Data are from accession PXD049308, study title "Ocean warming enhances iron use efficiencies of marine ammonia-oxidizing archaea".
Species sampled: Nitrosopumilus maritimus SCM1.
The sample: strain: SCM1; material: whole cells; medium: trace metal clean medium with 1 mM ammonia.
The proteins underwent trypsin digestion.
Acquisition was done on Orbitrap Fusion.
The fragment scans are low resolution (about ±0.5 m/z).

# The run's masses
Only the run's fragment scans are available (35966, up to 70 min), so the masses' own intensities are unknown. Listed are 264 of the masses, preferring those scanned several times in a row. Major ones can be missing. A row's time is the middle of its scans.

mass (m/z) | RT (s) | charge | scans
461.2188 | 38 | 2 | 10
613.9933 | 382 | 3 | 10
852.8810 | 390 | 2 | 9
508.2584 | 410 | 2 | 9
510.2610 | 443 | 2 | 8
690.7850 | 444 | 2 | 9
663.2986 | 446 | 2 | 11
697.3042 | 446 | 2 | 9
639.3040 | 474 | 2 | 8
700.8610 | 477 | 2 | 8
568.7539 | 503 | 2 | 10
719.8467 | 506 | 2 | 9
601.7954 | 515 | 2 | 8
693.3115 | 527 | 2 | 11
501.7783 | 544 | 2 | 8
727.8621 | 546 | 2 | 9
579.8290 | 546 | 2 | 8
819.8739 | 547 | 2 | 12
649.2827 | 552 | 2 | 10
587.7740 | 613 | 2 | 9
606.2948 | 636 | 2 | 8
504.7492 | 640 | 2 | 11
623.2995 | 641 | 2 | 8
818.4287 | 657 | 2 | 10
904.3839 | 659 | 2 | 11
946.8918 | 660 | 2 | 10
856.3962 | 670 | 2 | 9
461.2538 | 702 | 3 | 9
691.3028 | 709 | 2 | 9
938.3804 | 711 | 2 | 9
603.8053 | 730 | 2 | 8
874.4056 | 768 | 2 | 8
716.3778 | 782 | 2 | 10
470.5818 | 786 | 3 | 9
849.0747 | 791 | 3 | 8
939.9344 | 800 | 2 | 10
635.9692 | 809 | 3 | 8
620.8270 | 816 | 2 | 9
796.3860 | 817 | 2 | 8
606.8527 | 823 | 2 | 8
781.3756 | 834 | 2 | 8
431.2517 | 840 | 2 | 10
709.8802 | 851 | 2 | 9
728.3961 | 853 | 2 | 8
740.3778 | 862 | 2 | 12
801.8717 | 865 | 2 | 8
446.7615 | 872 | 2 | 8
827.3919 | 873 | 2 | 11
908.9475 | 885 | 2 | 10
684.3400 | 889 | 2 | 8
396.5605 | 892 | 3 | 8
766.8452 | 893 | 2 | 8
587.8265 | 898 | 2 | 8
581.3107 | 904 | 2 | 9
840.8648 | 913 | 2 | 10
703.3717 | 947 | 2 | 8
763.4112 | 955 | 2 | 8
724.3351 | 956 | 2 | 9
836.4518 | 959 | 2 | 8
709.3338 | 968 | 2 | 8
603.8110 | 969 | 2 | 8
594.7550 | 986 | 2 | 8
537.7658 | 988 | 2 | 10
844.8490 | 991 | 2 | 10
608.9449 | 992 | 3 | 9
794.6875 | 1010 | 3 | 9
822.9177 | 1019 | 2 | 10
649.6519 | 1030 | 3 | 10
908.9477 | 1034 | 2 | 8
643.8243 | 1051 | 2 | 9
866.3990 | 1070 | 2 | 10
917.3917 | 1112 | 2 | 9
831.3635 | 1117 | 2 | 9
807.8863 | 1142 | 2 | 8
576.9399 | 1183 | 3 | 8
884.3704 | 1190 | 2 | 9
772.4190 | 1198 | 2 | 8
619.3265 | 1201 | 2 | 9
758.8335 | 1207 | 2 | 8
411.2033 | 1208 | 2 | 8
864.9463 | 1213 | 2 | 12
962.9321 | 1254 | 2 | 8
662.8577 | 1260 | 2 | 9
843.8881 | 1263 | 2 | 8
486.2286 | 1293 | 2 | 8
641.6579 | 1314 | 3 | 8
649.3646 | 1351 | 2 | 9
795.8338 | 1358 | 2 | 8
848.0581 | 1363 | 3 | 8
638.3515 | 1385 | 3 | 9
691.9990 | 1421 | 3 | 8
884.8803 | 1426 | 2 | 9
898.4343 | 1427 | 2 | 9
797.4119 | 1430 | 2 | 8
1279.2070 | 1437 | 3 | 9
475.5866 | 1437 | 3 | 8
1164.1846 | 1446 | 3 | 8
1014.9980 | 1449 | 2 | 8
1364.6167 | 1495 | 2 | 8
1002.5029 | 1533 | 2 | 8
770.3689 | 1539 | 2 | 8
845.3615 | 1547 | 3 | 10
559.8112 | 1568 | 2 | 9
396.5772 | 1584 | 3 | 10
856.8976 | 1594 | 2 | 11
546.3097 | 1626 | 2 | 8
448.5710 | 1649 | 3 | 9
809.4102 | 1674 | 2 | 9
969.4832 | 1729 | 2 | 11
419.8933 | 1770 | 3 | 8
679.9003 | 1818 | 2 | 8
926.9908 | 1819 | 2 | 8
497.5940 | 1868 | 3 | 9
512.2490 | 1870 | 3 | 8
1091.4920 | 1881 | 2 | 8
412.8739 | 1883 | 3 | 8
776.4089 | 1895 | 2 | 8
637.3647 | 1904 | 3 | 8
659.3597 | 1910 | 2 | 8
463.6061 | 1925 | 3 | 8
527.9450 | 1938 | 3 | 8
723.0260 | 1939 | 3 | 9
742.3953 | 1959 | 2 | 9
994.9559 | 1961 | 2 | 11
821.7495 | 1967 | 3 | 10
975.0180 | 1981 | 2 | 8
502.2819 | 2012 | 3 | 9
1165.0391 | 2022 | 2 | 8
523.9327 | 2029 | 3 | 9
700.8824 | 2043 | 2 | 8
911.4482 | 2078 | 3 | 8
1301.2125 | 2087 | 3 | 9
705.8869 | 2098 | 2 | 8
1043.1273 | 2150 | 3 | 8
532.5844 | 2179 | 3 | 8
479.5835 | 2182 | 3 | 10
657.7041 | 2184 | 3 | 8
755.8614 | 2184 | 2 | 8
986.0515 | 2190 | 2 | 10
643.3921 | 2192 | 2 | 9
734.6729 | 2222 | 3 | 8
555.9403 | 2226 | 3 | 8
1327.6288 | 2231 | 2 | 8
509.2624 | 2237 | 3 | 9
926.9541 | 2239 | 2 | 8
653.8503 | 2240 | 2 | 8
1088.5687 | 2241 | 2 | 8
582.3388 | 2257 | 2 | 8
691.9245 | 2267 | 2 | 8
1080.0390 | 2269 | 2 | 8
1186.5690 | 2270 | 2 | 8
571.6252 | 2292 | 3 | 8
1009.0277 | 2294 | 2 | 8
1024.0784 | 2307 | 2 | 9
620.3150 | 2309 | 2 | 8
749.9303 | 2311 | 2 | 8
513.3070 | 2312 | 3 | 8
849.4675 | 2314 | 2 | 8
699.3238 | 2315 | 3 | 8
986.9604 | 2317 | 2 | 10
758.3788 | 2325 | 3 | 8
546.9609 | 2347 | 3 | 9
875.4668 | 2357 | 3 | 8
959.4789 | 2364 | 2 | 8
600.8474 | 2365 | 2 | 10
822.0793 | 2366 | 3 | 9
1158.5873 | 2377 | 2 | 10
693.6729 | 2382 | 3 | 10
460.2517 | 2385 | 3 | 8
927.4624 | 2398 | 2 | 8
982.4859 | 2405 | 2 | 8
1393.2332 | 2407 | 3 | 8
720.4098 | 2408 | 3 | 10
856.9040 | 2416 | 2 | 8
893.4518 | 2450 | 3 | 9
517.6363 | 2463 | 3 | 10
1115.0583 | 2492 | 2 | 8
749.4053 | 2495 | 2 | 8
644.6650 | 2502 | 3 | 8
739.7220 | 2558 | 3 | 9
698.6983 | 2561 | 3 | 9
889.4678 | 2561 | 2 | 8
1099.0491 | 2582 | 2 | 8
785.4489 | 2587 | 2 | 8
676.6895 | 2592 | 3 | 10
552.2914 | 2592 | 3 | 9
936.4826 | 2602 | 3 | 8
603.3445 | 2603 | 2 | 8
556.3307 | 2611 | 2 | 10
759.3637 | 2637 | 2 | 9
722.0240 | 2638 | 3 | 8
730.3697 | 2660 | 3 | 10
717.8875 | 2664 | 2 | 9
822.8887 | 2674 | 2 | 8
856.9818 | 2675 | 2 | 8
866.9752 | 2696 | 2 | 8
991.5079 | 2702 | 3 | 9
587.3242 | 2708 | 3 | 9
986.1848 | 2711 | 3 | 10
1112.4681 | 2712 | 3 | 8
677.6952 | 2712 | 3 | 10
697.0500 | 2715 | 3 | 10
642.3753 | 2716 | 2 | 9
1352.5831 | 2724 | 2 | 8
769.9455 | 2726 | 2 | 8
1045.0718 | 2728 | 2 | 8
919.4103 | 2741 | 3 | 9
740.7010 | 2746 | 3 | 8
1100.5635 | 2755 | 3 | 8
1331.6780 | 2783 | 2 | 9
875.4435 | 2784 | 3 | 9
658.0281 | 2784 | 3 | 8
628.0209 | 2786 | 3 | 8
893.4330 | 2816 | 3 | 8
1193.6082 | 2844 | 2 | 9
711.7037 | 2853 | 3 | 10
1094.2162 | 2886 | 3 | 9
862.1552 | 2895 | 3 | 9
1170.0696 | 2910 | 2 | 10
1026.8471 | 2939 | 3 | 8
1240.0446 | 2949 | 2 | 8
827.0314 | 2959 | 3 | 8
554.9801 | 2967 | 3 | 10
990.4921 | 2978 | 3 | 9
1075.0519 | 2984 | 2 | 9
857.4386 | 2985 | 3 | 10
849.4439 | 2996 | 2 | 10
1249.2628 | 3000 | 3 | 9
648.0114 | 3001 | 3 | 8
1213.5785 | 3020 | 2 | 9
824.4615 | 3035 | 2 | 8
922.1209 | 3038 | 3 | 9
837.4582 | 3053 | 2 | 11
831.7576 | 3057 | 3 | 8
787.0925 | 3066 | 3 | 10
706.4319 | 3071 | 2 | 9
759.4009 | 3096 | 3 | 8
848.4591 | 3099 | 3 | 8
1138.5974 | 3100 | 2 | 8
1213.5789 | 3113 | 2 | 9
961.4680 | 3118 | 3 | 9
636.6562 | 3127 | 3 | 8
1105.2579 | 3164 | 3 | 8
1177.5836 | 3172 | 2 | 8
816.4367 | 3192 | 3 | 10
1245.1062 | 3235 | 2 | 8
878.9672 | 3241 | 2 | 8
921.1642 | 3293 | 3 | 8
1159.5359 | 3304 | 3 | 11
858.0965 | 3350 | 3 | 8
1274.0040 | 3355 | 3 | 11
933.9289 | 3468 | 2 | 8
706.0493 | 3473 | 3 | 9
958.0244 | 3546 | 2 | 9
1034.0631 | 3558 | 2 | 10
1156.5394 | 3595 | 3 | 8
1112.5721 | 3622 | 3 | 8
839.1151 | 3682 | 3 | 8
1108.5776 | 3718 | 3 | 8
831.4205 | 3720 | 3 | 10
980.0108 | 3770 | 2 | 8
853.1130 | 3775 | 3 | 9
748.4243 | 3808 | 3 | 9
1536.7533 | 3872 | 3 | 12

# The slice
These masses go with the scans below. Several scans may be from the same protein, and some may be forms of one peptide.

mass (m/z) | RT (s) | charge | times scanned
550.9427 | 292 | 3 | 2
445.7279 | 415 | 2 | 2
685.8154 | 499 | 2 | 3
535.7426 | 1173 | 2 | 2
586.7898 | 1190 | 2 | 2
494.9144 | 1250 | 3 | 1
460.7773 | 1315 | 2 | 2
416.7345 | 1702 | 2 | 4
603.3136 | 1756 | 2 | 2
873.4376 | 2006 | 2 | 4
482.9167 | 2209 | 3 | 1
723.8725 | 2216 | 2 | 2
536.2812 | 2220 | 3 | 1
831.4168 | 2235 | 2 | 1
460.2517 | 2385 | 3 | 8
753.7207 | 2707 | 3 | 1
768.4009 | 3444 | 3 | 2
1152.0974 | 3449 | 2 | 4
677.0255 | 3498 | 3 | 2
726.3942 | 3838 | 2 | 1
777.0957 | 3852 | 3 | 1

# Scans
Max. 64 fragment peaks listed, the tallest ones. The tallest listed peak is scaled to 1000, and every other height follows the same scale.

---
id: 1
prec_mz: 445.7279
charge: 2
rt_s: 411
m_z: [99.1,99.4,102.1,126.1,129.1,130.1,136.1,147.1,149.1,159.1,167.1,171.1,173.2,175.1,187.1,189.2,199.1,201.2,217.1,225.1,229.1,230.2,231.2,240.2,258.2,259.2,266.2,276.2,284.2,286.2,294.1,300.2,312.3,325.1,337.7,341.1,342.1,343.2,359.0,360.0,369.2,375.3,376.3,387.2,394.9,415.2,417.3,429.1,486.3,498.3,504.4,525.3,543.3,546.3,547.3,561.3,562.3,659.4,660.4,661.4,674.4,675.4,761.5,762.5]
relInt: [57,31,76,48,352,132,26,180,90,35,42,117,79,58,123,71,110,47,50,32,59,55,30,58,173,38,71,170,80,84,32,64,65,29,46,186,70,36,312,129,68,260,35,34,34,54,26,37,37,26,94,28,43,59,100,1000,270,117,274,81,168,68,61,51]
Matched peaks: y1 147.1 | y2 276.2 | y3 375.3 | y4 504.4 | y5 561.3 | y6 674.4 | y6(2+) 337.7 | y7 761.5 | b2 217.1 | b4 387.2 | y1-H2O 129.1 | y2-H2O 258.2 | y4-H2O 486.3 | y5-H2O 543.3 | b2-H2O 199.1 | b3-H2O 312.3 | b4-H2O 369.2 | b5-H2O 498.3 | a1 102.1 | a2 189.2 | y3 isotope 376.3 | y5 isotope 562.3 | y6 isotope 675.4
Leading candidate: ESIGEVEK [99%]

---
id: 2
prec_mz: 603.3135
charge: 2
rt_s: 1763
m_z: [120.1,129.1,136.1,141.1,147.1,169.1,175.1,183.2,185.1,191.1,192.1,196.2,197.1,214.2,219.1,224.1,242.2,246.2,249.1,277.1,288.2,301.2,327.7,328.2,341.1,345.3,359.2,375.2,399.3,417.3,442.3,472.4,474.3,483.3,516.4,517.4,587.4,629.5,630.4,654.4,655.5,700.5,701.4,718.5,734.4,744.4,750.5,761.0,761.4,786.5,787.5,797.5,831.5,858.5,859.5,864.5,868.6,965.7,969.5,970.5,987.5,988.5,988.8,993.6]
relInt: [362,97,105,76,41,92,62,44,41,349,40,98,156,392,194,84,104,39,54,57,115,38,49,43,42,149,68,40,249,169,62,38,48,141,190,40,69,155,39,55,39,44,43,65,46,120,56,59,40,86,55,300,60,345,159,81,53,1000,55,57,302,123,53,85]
Matched peaks: y1 175.1 | y2 288.2 | y3 417.3 | y4 516.4 | y5 629.5 | y6 744.4 | y7 858.5 | y8 987.5 | b2 219.1 | y3-H2O 399.3 | y8-H2O 969.5 | y8-NH3 970.5 | a2 191.1 | a7 761.4 | imm. F 120.1 | y4 isotope 517.4 | y5 isotope 630.4 | y7 isotope 859.5 | y8 isotope 988.5
Leading candidate: AFENDLVELR [99%]

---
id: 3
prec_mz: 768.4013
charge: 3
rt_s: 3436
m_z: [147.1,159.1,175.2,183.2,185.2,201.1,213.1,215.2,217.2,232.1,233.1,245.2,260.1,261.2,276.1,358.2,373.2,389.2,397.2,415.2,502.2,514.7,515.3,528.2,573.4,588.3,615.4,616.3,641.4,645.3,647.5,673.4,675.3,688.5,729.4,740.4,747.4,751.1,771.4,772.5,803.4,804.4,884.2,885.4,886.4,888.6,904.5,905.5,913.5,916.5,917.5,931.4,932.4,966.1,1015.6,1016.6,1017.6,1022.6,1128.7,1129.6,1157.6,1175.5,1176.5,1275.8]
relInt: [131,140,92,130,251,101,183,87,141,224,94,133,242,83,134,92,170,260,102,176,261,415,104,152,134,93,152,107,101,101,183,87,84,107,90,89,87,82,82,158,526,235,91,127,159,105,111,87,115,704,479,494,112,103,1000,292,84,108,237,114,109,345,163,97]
Matched peaks: y1 147.1 | y2 276.1 | y3 389.2 | y5 573.4 | y6 688.5 | y7 803.4 | y8 916.5 | y9 1015.6 | y10 1128.7 | y11 1275.8 | y18(2+) 966.1 | y19(2+) 1022.6 | b2 260.1 | b3 373.2 | b5 615.4 | b7 729.4 | b9 931.4 | b10(2+) 514.7 | b11 1175.5 | b11(2+) 588.3 | b12(2+) 645.3 | b14(2+) 751.1 | b9-H2O 913.5 | b11-H2O 1157.6 | a2 232.1 | b4 or y4 502.2 | y7 isotope 804.4 | y8 isotope 917.5 | b9 isotope 932.4 | y9 isotope 1016.6 | y10 isotope 1129.6 | b11 isotope 1176.5
Leading candidate: C(cam)VLELGGSDPFIVLDDAIIEK [99%]

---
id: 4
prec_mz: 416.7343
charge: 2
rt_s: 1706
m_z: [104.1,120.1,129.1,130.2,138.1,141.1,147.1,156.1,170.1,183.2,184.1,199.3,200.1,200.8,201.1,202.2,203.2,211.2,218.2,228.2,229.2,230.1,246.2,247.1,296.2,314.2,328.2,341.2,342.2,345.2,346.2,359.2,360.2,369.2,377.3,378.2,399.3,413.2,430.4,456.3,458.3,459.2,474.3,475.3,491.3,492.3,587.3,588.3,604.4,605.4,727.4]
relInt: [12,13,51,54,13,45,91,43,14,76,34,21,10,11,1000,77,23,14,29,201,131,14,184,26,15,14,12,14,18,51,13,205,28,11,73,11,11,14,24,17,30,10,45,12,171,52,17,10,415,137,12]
Matched peaks: y1 147.1 | y2 246.2 | y3 377.3 | y4 491.3 | y5 604.4 | y1-H2O 129.1 | y1-NH3 130.2 | y2-H2O 228.2 | y3-H2O 359.2 | y4-NH3 474.3 | a2 201.1 | y3 isotope 378.2 | y4-NH3 isotope 475.3 | y4 isotope 492.3 | y5 isotope 605.4
Leading candidate: DLLNMVK [99%]

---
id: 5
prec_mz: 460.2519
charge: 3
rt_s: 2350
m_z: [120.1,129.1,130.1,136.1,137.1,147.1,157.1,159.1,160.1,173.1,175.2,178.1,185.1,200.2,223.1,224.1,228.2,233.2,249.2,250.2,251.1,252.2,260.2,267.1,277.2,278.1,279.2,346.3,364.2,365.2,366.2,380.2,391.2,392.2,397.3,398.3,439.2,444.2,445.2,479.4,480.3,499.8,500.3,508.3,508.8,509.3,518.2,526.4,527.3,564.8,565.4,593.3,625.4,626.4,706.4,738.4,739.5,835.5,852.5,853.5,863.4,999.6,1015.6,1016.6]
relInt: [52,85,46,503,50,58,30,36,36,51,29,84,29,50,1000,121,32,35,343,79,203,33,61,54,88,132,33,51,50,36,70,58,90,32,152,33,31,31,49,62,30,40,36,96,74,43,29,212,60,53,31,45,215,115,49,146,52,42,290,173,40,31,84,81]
Matched peaks: y1 147.1 | y2 260.2 | y3 397.3 | y4 526.4 | y5 625.4 | y6 738.4 | y7 852.5 | y8 1015.6 | y9(2+) 564.8 | b2 251.1 | b3 364.2 | y1-H2O 129.1 | b2-H2O 233.2 | b3-H2O 346.3 | a2 223.1 | y8(2+) or y4-H2O 508.3 | imm. Y 136.1 | y3 isotope 398.3 | y5 isotope 626.4 | y6 isotope 739.5
Leading candidate: SYIYNLVEHLK [99%]

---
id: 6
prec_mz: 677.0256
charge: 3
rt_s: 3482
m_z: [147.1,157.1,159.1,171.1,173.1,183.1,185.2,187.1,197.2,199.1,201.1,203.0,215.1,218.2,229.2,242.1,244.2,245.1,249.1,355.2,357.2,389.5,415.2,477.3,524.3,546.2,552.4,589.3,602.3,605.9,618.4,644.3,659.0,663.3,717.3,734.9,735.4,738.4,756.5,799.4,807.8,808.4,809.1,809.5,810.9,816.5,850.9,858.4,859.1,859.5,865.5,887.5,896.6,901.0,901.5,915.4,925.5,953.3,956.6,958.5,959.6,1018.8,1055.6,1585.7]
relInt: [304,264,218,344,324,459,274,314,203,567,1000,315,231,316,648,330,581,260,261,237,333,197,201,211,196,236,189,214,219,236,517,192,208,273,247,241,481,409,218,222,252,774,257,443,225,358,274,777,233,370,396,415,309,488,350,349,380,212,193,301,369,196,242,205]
Matched peaks: y2 218.2 | y6 618.4 | y7 717.3 | y8 816.5 | y9(2+) 477.3 | y14(2+) 734.9 | y15(2+) 808.4 | y16(2+) 865.5 | y17(2+) 901.0 | y18(2+) 958.5 | b2 229.2 | b8-H2O 858.4 | a2 201.1 | y8-NH3 or y15-H2O(2+) 799.4
Leading candidate: IDANFDEAVTHVVSTVLKA [99%]

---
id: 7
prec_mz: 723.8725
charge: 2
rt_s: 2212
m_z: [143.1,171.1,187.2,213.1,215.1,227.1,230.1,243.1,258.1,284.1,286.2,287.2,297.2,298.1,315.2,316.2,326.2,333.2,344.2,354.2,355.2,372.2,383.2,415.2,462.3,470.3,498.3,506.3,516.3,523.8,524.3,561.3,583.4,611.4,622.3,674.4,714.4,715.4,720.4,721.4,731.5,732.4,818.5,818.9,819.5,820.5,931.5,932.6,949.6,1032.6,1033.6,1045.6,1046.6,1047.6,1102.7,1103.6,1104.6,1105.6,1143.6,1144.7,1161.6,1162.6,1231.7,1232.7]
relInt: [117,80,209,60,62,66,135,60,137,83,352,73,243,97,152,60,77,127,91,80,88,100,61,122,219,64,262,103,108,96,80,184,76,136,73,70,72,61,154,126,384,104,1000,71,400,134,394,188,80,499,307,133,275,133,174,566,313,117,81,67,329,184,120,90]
Matched peaks: y3 333.2 | y4 462.3 | y5 561.3 | y6 674.4 | y7 731.5 | y8 818.5 | y9 931.5 | y10 1032.6 | y11 1161.6 | b3 286.2 | b4 415.2 | b5 516.3 | y3-H2O 315.2 | y7-NH3 714.4 | y11-H2O 1143.6 | b5-H2O 498.3 | b6-H2O 611.4 | a3 258.1 | y7 isotope 732.4 | y9 isotope 932.6 | y10 isotope 1033.6 | y11 isotope 1162.6
Leading candidate: DGLETISGIVEDAK [99%]

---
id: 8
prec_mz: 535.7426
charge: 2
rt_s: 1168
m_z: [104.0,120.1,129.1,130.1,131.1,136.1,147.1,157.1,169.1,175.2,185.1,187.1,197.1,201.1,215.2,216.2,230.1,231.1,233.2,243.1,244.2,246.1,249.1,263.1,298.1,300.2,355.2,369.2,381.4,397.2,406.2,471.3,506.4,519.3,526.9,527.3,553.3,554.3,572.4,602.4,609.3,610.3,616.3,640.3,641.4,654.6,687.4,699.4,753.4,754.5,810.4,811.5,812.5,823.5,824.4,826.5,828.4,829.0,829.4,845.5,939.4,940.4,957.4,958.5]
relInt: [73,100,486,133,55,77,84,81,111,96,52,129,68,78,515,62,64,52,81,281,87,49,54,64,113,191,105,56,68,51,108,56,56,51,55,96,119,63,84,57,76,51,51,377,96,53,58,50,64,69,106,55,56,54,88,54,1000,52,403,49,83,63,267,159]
Matched peaks: y1 175.2 | y3 406.2 | y4 553.3 | y5 640.3 | y7 828.4 | y8 957.4 | b2 243.1 | b3 300.2 | y1-H2O 157.1 | y6-H2O 753.4 | y7-H2O 810.4 | y8-H2O 939.4 | a2 215.2 | parent-H2O(2+) 526.9 | imm. M 104.0 | imm. F 120.1 | y5 isotope 641.4 | y7-H2O isotope 811.5 | y8 isotope 958.5
Leading candidate: LEGMSFAC(cam)R [99%]

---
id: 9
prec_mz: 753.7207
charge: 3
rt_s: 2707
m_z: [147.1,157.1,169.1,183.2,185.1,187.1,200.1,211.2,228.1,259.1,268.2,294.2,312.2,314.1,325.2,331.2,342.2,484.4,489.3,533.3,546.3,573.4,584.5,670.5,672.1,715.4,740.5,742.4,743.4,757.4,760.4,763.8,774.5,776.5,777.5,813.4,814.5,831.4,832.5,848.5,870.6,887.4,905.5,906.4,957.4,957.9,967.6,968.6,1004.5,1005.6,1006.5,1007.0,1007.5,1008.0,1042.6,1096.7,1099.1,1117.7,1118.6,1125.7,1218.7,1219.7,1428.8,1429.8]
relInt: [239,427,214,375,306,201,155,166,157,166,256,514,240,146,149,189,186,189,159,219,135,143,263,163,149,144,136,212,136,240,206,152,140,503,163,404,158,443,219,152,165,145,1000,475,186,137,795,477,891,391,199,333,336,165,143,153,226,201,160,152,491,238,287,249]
Matched peaks: y1 147.1 | y3 331.2 | y5 533.3 | y7 776.5 | y8 905.5 | y9 1004.5 | y10 1117.7 | y11 1218.7 | y13 1428.8 | y16(2+) 848.5 | b2 259.1 | b7 760.4 | b8 831.4 | y8-H2O 887.4 | b3-H2O 342.2 | b4-H2O 489.3 | b5-H2O 546.3 | b8-H2O 813.4 | b7-H2O or b14(2+) 742.4 | y7 isotope 777.5 | b8-H2O isotope 814.5 | b8 isotope 832.5 | y8 isotope 906.4 | y9 isotope 1005.6 | y10 isotope 1118.6 | y11 isotope 1219.7 | y13 isotope 1429.8
Leading candidate: EETFGPVAPITIVENESDAIK [99%]

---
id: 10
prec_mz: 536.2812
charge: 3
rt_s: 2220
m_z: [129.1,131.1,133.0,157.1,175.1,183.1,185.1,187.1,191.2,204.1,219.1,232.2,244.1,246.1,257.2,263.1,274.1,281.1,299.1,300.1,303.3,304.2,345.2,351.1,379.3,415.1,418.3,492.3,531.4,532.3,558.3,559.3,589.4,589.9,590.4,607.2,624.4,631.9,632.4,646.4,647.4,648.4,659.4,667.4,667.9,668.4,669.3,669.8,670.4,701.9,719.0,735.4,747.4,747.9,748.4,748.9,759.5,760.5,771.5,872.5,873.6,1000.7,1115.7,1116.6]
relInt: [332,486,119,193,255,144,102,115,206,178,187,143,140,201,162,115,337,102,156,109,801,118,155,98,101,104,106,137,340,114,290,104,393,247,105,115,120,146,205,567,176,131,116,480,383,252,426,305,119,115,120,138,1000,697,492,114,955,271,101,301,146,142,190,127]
Matched peaks: y1 175.1 | y2 303.3 | y3 418.3 | y4 531.4 | y5 646.4 | y6 759.5 | y7 872.5 | y8 1000.7 | y9 1115.7 | y9(2+) 558.3 | y10(2+) 631.9 | y11(2+) 667.4 | y12(2+) 747.4 | b2 274.1 | b3 345.2 | b4 492.3 | b5 607.2 | b6 735.4 | y1-H2O 157.1 | b5-H2O 589.4 | a2 246.1 | y4 isotope 532.3 | y5 isotope 647.4 | y6 isotope 760.5 | y7 isotope 873.6 | y9 isotope 1116.6
Leading candidate: LC(cam)AFDQILDIDKR [99%]

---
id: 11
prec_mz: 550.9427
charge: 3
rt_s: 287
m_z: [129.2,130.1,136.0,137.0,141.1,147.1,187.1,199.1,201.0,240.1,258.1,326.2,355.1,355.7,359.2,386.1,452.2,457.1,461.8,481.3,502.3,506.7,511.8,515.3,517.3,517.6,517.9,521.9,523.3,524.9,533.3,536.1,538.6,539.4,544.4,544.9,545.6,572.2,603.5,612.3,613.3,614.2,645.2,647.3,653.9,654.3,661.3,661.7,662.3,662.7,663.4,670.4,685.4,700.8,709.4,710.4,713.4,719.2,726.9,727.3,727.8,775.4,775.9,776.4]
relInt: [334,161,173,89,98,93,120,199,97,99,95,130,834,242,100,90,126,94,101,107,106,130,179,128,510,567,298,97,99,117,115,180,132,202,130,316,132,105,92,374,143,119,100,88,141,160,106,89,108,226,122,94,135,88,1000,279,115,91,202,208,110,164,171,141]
Matched peaks: y3 386.1 | y4 515.3 | y5 612.3 | y6 709.4 | y6(2+) 355.1 | y11(2+) 662.3 | y12(2+) 726.9 | y13(2+) 775.4 | y13(3+) 517.6 | b2 199.1 | b6 685.4 | parent-H2O(3+) 544.9 | y5 isotope 613.3 | y6 isotope 710.4
Leading candidate: TPEQTQEKPPENPR [99%]

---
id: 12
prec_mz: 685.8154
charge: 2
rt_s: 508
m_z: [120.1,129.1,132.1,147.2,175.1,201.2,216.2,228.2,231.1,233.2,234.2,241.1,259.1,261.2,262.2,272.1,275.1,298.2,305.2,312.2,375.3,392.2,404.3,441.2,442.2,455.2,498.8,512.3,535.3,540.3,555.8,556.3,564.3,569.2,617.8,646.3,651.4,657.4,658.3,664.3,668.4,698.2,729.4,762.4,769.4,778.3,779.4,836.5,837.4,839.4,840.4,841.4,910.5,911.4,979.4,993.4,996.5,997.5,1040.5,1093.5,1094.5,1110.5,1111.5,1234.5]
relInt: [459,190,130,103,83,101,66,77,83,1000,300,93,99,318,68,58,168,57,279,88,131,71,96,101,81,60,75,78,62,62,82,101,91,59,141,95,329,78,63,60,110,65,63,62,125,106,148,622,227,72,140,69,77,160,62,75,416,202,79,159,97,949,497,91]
Matched peaks: y1 147.2 | y3 305.2 | y4 404.3 | y5 564.3 | y6 651.4 | y7 779.4 | y8 836.5 | y9 996.5 | y9(2+) 498.8 | y10 1110.5 | y10(2+) 555.8 | b2 261.2 | b3 375.3 | b4 535.3 | y1-H2O 129.1 | y2-H2O 216.2 | y7-NH3 762.4 | y9-NH3 979.4 | y10-NH3 1093.5 | a2 233.2 | y8 isotope 837.4 | y9 isotope 997.5 | y10-NH3 isotope 1094.5 | y10 isotope 1111.5
Leading candidate: FINC(cam)GQSC(cam)VASK [99%]

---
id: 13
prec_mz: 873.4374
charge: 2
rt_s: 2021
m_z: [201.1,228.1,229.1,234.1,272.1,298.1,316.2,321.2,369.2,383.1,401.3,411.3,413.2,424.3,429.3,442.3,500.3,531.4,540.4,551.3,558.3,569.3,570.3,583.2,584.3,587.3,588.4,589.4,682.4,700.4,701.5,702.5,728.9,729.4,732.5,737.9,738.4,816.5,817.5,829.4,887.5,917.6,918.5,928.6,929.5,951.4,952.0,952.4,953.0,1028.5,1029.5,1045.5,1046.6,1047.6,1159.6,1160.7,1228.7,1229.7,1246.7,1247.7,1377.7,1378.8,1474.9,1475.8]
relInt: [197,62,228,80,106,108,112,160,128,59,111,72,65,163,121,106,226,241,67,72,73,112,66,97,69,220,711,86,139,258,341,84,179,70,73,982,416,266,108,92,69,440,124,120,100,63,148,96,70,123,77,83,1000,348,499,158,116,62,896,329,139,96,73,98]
Matched peaks: y2 234.1 | y3 321.2 | y5 531.4 | y6 588.4 | y7 701.5 | y8 816.5 | y9 917.6 | y10 1046.6 | y11 1159.6 | y12 1246.7 | y13 1377.7 | y14 1474.9 | y14(2+) 737.9 | b3 272.1 | b4 369.2 | b5 500.3 | b6 587.3 | b7 700.4 | b8 829.4 | b10 1045.5 | y10-H2O 1028.5 | y12-H2O 1228.7 | y14-H2O(2+) 728.9 | b6-H2O 569.3 | b7-H2O 682.4 | y6 isotope 589.4 | y7 isotope 702.5 | y8 isotope 817.5 | y9 isotope 918.5 | y10 isotope 1047.6 | y11 isotope 1160.7 | y12 isotope 1247.7 | y13 isotope 1378.8
Leading candidate: VGDPMSIETDIGPLSSK [99%]

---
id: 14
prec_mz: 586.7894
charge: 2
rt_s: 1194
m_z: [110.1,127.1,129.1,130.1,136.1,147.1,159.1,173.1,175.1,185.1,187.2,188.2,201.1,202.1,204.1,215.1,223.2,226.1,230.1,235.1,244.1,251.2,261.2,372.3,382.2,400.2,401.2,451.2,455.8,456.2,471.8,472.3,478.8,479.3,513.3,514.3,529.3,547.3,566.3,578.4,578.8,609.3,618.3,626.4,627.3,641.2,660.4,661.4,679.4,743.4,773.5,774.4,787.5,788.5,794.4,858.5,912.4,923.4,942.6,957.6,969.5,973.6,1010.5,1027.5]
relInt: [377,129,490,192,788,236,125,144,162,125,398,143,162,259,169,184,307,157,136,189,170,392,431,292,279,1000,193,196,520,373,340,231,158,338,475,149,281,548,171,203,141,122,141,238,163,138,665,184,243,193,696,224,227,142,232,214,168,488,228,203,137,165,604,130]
Matched peaks: y1 147.1 | y2 261.2 | y5 547.3 | y6 660.4 | y7 773.5 | y8(2+) 455.8 | b3 400.2 | b4 513.3 | b5 626.4 | b8 912.4 | y1-H2O 129.1 | y2-NH3 244.1 | b3-H2O 382.2 | a2 235.1 | a3 372.3 | y9(2+) or y5-H2O 529.3 | imm. H 110.1 | b3 isotope 401.2 | b4 isotope 514.3 | y6 isotope 661.4 | y7 isotope 774.4
Leading candidate: DFHLLGNDNK [99%]

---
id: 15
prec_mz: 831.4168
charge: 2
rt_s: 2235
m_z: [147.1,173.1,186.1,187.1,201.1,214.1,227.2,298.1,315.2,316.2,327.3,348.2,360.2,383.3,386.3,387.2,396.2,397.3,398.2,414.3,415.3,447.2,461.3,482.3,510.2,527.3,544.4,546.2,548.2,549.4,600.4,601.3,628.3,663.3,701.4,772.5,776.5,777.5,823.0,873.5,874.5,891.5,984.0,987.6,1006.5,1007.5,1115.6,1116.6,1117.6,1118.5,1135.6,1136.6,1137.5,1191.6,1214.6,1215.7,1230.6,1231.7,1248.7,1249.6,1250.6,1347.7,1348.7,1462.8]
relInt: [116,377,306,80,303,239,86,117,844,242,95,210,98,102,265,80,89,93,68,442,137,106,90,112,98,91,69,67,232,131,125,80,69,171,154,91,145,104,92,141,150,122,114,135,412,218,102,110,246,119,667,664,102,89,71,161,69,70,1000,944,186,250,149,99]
Matched peaks: y1 147.1 | y3 348.2 | y4 461.3 | y5 548.2 | y6 663.3 | y7 776.5 | y8 891.5 | y9 1006.5 | y10 1135.6 | y11 1248.7 | y12 1347.7 | b2 201.1 | b3 315.2 | b4 414.3 | b5 527.3 | y8-H2O 873.5 | y8-NH3 874.5 | y10-H2O 1117.6 | y11-H2O 1230.6 | y11-NH3 1231.7 | b3-NH3 298.1 | b4-H2O 396.2 | b4-NH3 397.3 | a2 173.1 | a4 386.3 | a6 628.3 | b4 isotope 415.3 | y9 isotope 1007.5 | y11 isotope 1249.6 | y12 isotope 1348.7
Leading candidate: SLNVLEDDIDSLNSK [99%]

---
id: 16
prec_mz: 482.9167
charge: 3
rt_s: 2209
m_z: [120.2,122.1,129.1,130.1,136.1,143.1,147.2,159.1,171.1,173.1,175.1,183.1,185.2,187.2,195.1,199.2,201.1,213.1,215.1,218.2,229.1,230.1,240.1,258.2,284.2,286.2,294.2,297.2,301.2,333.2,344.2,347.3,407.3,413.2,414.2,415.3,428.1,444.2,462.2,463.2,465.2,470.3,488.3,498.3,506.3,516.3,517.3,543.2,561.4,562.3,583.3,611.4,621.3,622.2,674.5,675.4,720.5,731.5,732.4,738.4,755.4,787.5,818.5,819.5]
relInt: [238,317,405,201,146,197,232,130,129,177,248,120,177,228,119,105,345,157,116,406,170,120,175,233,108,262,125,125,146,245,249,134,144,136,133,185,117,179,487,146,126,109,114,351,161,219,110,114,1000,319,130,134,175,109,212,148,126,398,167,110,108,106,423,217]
The same neutral mass as scan 7, in a different charge state and at about the same time. Recurring here: that scan's b4, b5, y3, y4, y5, y6, y7 and y8.
Matched peaks: y1 147.2 | y2 218.2 | y3 333.2 | y4 462.2 | y5 561.4 | y6 674.5 | y7 731.5 | y8 818.5 | b2 173.1 | b3 286.2 | b4 415.3 | b5 516.3 | y1-H2O 129.1 | b5-H2O 498.3 | b6-H2O 611.4 | b8-H2O 755.4 | a3 258.2 | a5 488.3 | y4-H2O or b9(2+) 444.2 | y4 isotope 463.2 | y5 isotope 562.3 | y7 isotope 732.4 | y8 isotope 819.5
Leading candidate: DGLETISGIVEDAK [99%]

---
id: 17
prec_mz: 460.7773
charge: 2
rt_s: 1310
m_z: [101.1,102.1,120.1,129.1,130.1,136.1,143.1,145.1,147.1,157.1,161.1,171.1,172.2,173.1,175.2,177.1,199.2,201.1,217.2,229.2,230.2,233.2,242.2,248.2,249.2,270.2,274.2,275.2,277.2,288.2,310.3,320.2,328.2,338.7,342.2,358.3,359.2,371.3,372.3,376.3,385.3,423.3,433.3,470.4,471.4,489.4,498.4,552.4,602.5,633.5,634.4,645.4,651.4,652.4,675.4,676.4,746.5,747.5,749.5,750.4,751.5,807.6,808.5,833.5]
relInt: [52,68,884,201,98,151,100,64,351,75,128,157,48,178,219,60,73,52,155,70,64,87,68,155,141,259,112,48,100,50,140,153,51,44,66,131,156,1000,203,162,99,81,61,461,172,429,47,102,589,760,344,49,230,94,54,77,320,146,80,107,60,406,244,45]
Matched peaks: y1 147.1 | y2 310.3 | y3 423.3 | y4 552.4 | y5 651.4 | y6 750.4 | y7 807.6 | b2 171.1 | b3 270.2 | b5 498.4 | y1-H2O 129.1 | a2 143.1 | a3 242.2 | imm. Y 136.1 | y5 isotope 652.4 | y6 isotope 751.5 | y7 isotope 808.5
Leading candidate: LGVVEIYK [99%]

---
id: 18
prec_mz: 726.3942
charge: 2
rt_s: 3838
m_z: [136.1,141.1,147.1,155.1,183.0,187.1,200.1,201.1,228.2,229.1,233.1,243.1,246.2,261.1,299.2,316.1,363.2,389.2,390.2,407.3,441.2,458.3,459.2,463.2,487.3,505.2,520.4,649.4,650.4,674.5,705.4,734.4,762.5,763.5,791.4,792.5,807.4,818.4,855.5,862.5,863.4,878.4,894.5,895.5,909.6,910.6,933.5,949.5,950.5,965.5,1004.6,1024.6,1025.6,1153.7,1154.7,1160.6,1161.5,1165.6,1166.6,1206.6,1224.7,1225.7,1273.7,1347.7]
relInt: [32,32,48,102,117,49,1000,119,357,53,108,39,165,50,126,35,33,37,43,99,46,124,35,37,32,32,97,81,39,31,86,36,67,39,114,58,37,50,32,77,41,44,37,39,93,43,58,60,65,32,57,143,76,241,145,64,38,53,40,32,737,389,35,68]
Matched peaks: y1 147.1 | y3 407.3 | y4 520.4 | y5 649.4 | y6 762.5 | y7 909.6 | y8 1024.6 | y9 1153.7 | y10 1224.7 | b2 228.2 | b3 299.2 | y2-NH3 243.1 | y3-H2O 389.2 | y3-NH3 390.2 | y10-H2O 1206.6 | a2 200.1 | y5 isotope 650.4 | y6 isotope 763.5 | y7 isotope 910.6 | y8 isotope 1025.6 | y9 isotope 1154.7 | y10 isotope 1225.7
Leading candidate: NIAEDFIELFIK [99%]

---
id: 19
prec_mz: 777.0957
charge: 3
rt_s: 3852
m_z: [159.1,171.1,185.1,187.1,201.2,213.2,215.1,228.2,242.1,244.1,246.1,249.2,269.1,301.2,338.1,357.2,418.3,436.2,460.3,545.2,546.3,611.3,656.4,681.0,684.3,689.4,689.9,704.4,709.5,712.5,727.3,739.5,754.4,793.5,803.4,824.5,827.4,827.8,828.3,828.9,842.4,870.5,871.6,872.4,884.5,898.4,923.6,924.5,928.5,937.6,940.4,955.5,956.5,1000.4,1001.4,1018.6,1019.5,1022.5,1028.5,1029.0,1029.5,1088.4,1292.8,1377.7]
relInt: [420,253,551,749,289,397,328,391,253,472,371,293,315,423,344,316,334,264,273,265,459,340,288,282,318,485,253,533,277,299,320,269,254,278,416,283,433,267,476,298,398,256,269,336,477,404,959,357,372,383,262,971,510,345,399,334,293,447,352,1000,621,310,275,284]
Matched peaks: y4 418.3 | y7 704.4 | y8 803.4 | y10 1018.6 | b6 611.3 | b8 871.6 | b8(2+) 436.2 | b12(2+) 656.4 | a2 201.2
Leading candidate: IDDPVALFLVDINTVTANLTGK [90%]

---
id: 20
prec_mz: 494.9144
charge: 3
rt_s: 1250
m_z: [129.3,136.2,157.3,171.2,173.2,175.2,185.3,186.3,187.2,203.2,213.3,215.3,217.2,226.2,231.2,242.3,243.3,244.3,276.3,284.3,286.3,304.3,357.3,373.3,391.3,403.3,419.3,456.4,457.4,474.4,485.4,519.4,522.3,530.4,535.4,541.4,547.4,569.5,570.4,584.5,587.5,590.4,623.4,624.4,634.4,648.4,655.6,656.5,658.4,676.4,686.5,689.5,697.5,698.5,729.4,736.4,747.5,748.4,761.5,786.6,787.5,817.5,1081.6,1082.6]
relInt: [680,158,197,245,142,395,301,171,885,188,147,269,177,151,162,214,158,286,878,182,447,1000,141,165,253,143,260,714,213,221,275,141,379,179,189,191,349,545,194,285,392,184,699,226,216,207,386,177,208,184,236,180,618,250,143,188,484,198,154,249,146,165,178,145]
Matched peaks: y1 175.2 | y2 276.3 | y3 391.3 | y4 522.3 | y5 623.4 | y6 736.4 | y9 1081.6 | y9(2+) 541.4 | b2 217.2 | b7 747.5 | b7-H2O 729.4 | y5 isotope 624.4 | b7 isotope 748.4 | y9 isotope 1082.6
Leading candidate: TDGKPTFLTMDTR [99%]

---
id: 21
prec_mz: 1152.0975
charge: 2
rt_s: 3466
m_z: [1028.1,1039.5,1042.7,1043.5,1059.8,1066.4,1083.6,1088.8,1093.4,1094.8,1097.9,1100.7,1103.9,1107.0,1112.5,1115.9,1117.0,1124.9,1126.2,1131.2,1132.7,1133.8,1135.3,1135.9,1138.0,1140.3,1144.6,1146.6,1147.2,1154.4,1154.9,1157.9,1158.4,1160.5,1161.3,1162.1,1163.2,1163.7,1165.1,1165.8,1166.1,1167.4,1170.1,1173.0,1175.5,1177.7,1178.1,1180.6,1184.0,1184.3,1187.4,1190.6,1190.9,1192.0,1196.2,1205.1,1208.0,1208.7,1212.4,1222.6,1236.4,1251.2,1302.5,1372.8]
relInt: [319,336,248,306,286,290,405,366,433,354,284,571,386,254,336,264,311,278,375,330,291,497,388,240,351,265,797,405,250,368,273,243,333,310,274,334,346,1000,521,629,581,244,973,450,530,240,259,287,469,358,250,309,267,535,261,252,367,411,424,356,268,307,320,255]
Matched peaks: y12 1372.8 | b11 1175.5
Leading candidate: C(cam)VLELGGSDPFIVLDDAIIEK [60%]

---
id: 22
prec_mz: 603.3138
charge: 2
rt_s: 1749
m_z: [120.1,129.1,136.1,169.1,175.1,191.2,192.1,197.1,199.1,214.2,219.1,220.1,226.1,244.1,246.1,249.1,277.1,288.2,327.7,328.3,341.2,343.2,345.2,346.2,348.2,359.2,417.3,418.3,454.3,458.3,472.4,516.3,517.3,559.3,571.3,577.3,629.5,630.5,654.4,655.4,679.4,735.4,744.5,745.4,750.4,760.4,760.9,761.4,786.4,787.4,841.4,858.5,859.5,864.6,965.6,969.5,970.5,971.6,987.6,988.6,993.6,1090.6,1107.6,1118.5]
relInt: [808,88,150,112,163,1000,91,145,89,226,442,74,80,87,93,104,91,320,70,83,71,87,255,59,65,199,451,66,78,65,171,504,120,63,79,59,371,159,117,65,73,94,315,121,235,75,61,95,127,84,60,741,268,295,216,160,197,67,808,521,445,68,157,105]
Same precursor as scan 2 and at about the same time. The peaks in common include that scan's y1, y2, y3, y4, y5, y6, y7 and y8.
Matched peaks: y1 175.1 | y2 288.2 | y3 417.3 | y4 516.3 | y5 629.5 | y6 744.5 | y7 858.5 | y8 987.6 | b2 219.1 | b3 348.2 | b5 577.3 | y7-NH3 841.4 | y8-H2O 969.5 | y8-NH3 970.5 | a2 191.2 | a7 761.4 | imm. F 120.1 | y3 isotope 418.3 | y4 isotope 517.3 | y5 isotope 630.5 | y6 isotope 745.4 | y7 isotope 859.5 | y8-NH3 isotope 971.6 | y8 isotope 988.6
Leading candidate: AFENDLVELR [99%]

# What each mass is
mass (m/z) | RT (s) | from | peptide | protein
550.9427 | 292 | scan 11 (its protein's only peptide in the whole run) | TPEQTQEKPPENPR | Double-stranded DNA-binding domain protein (A9A3T6) (rests on one peptide)
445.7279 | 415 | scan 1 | ESIGEVEK | Aldehyde dehydrogenase (A9A626)
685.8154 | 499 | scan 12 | FINC(cam)GQSC(cam)VASK | Aldehyde dehydrogenase (A9A626)
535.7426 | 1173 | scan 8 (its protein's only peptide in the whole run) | LEGMSFAC(cam)R | Peptidase M50 (A9A403) (rests on one peptide)
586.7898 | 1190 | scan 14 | DFHLLGNDNK | Uncharacterized protein (A9A3D2)
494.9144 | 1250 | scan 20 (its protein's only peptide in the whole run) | TDGKPTFLTMDTR | Uncharacterized protein (A9A4S6) (rests on one peptide)
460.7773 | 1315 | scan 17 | LGVVEIYK | Uncharacterized protein (A9A525)
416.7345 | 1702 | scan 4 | DLLNMVK | Uncharacterized protein (A9A525)
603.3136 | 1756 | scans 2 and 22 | AFENDLVELR | Uncharacterized protein (A9A3D2)
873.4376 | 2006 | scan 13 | VGDPMSIETDIGPLSSK | Aldehyde dehydrogenase (A9A626)
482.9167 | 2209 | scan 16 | DGLETISGIVEDAK | Aldehyde dehydrogenase (A9A626)
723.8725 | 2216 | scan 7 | DGLETISGIVEDAK | Aldehyde dehydrogenase (A9A626)
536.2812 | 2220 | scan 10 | LC(cam)AFDQILDIDKR | Uncharacterized protein (A9A3D2)
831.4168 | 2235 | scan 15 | SLNVLEDDIDSLNSK | Uncharacterized protein (A9A619)
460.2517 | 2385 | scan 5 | SYIYNLVEHLK | Aldehyde dehydrogenase (A9A626)
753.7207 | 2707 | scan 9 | EETFGPVAPITIVENESDAIK | Aldehyde dehydrogenase (A9A626)
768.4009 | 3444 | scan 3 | C(cam)VLELGGSDPFIVLDDAIIEK | Aldehyde dehydrogenase (A9A626)
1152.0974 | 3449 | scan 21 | C(cam)VLELGGSDPFIVLDDAIIEK (uncertain) | Aldehyde dehydrogenase (A9A626), if the peptide is right
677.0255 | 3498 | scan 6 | IDANFDEAVTHVVSTVLKA | Uncharacterized protein (A9A619)
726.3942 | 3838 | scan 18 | NIAEDFIELFIK | Aldehyde dehydrogenase (A9A626)
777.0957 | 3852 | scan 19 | IDDPVALFLVDINTVTANLTGK | -

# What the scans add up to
- Scans 1, 3, 5, 7, 9, 12, 13, 16 and 18: 8 peptides of Aldehyde dehydrogenase (Nmar_1608, A9A626). These scans cover residues 29-39, 59-66, 204-224, 234-245, 252-263, 270-300 and 337-357 of its 443 residues. Scan 21 may belong here too.
- Scans 2, 10, 14 and 22: 3 peptides of Uncharacterized protein (Nmar_0665, A9A3D2). These scans cover residues 255-264 and 324-346 of its 513 residues.
- Scans 4 and 17: 2 peptides of Uncharacterized protein (Nmar_0034, A9A525). These scans cover residues 311-318 and 320-326 of its 335 residues.
- Scans 6 and 15: 2 peptides of Uncharacterized protein (Nmar_1601, A9A619). These scans cover residues 14-28 and 92-110 of its 110 residues.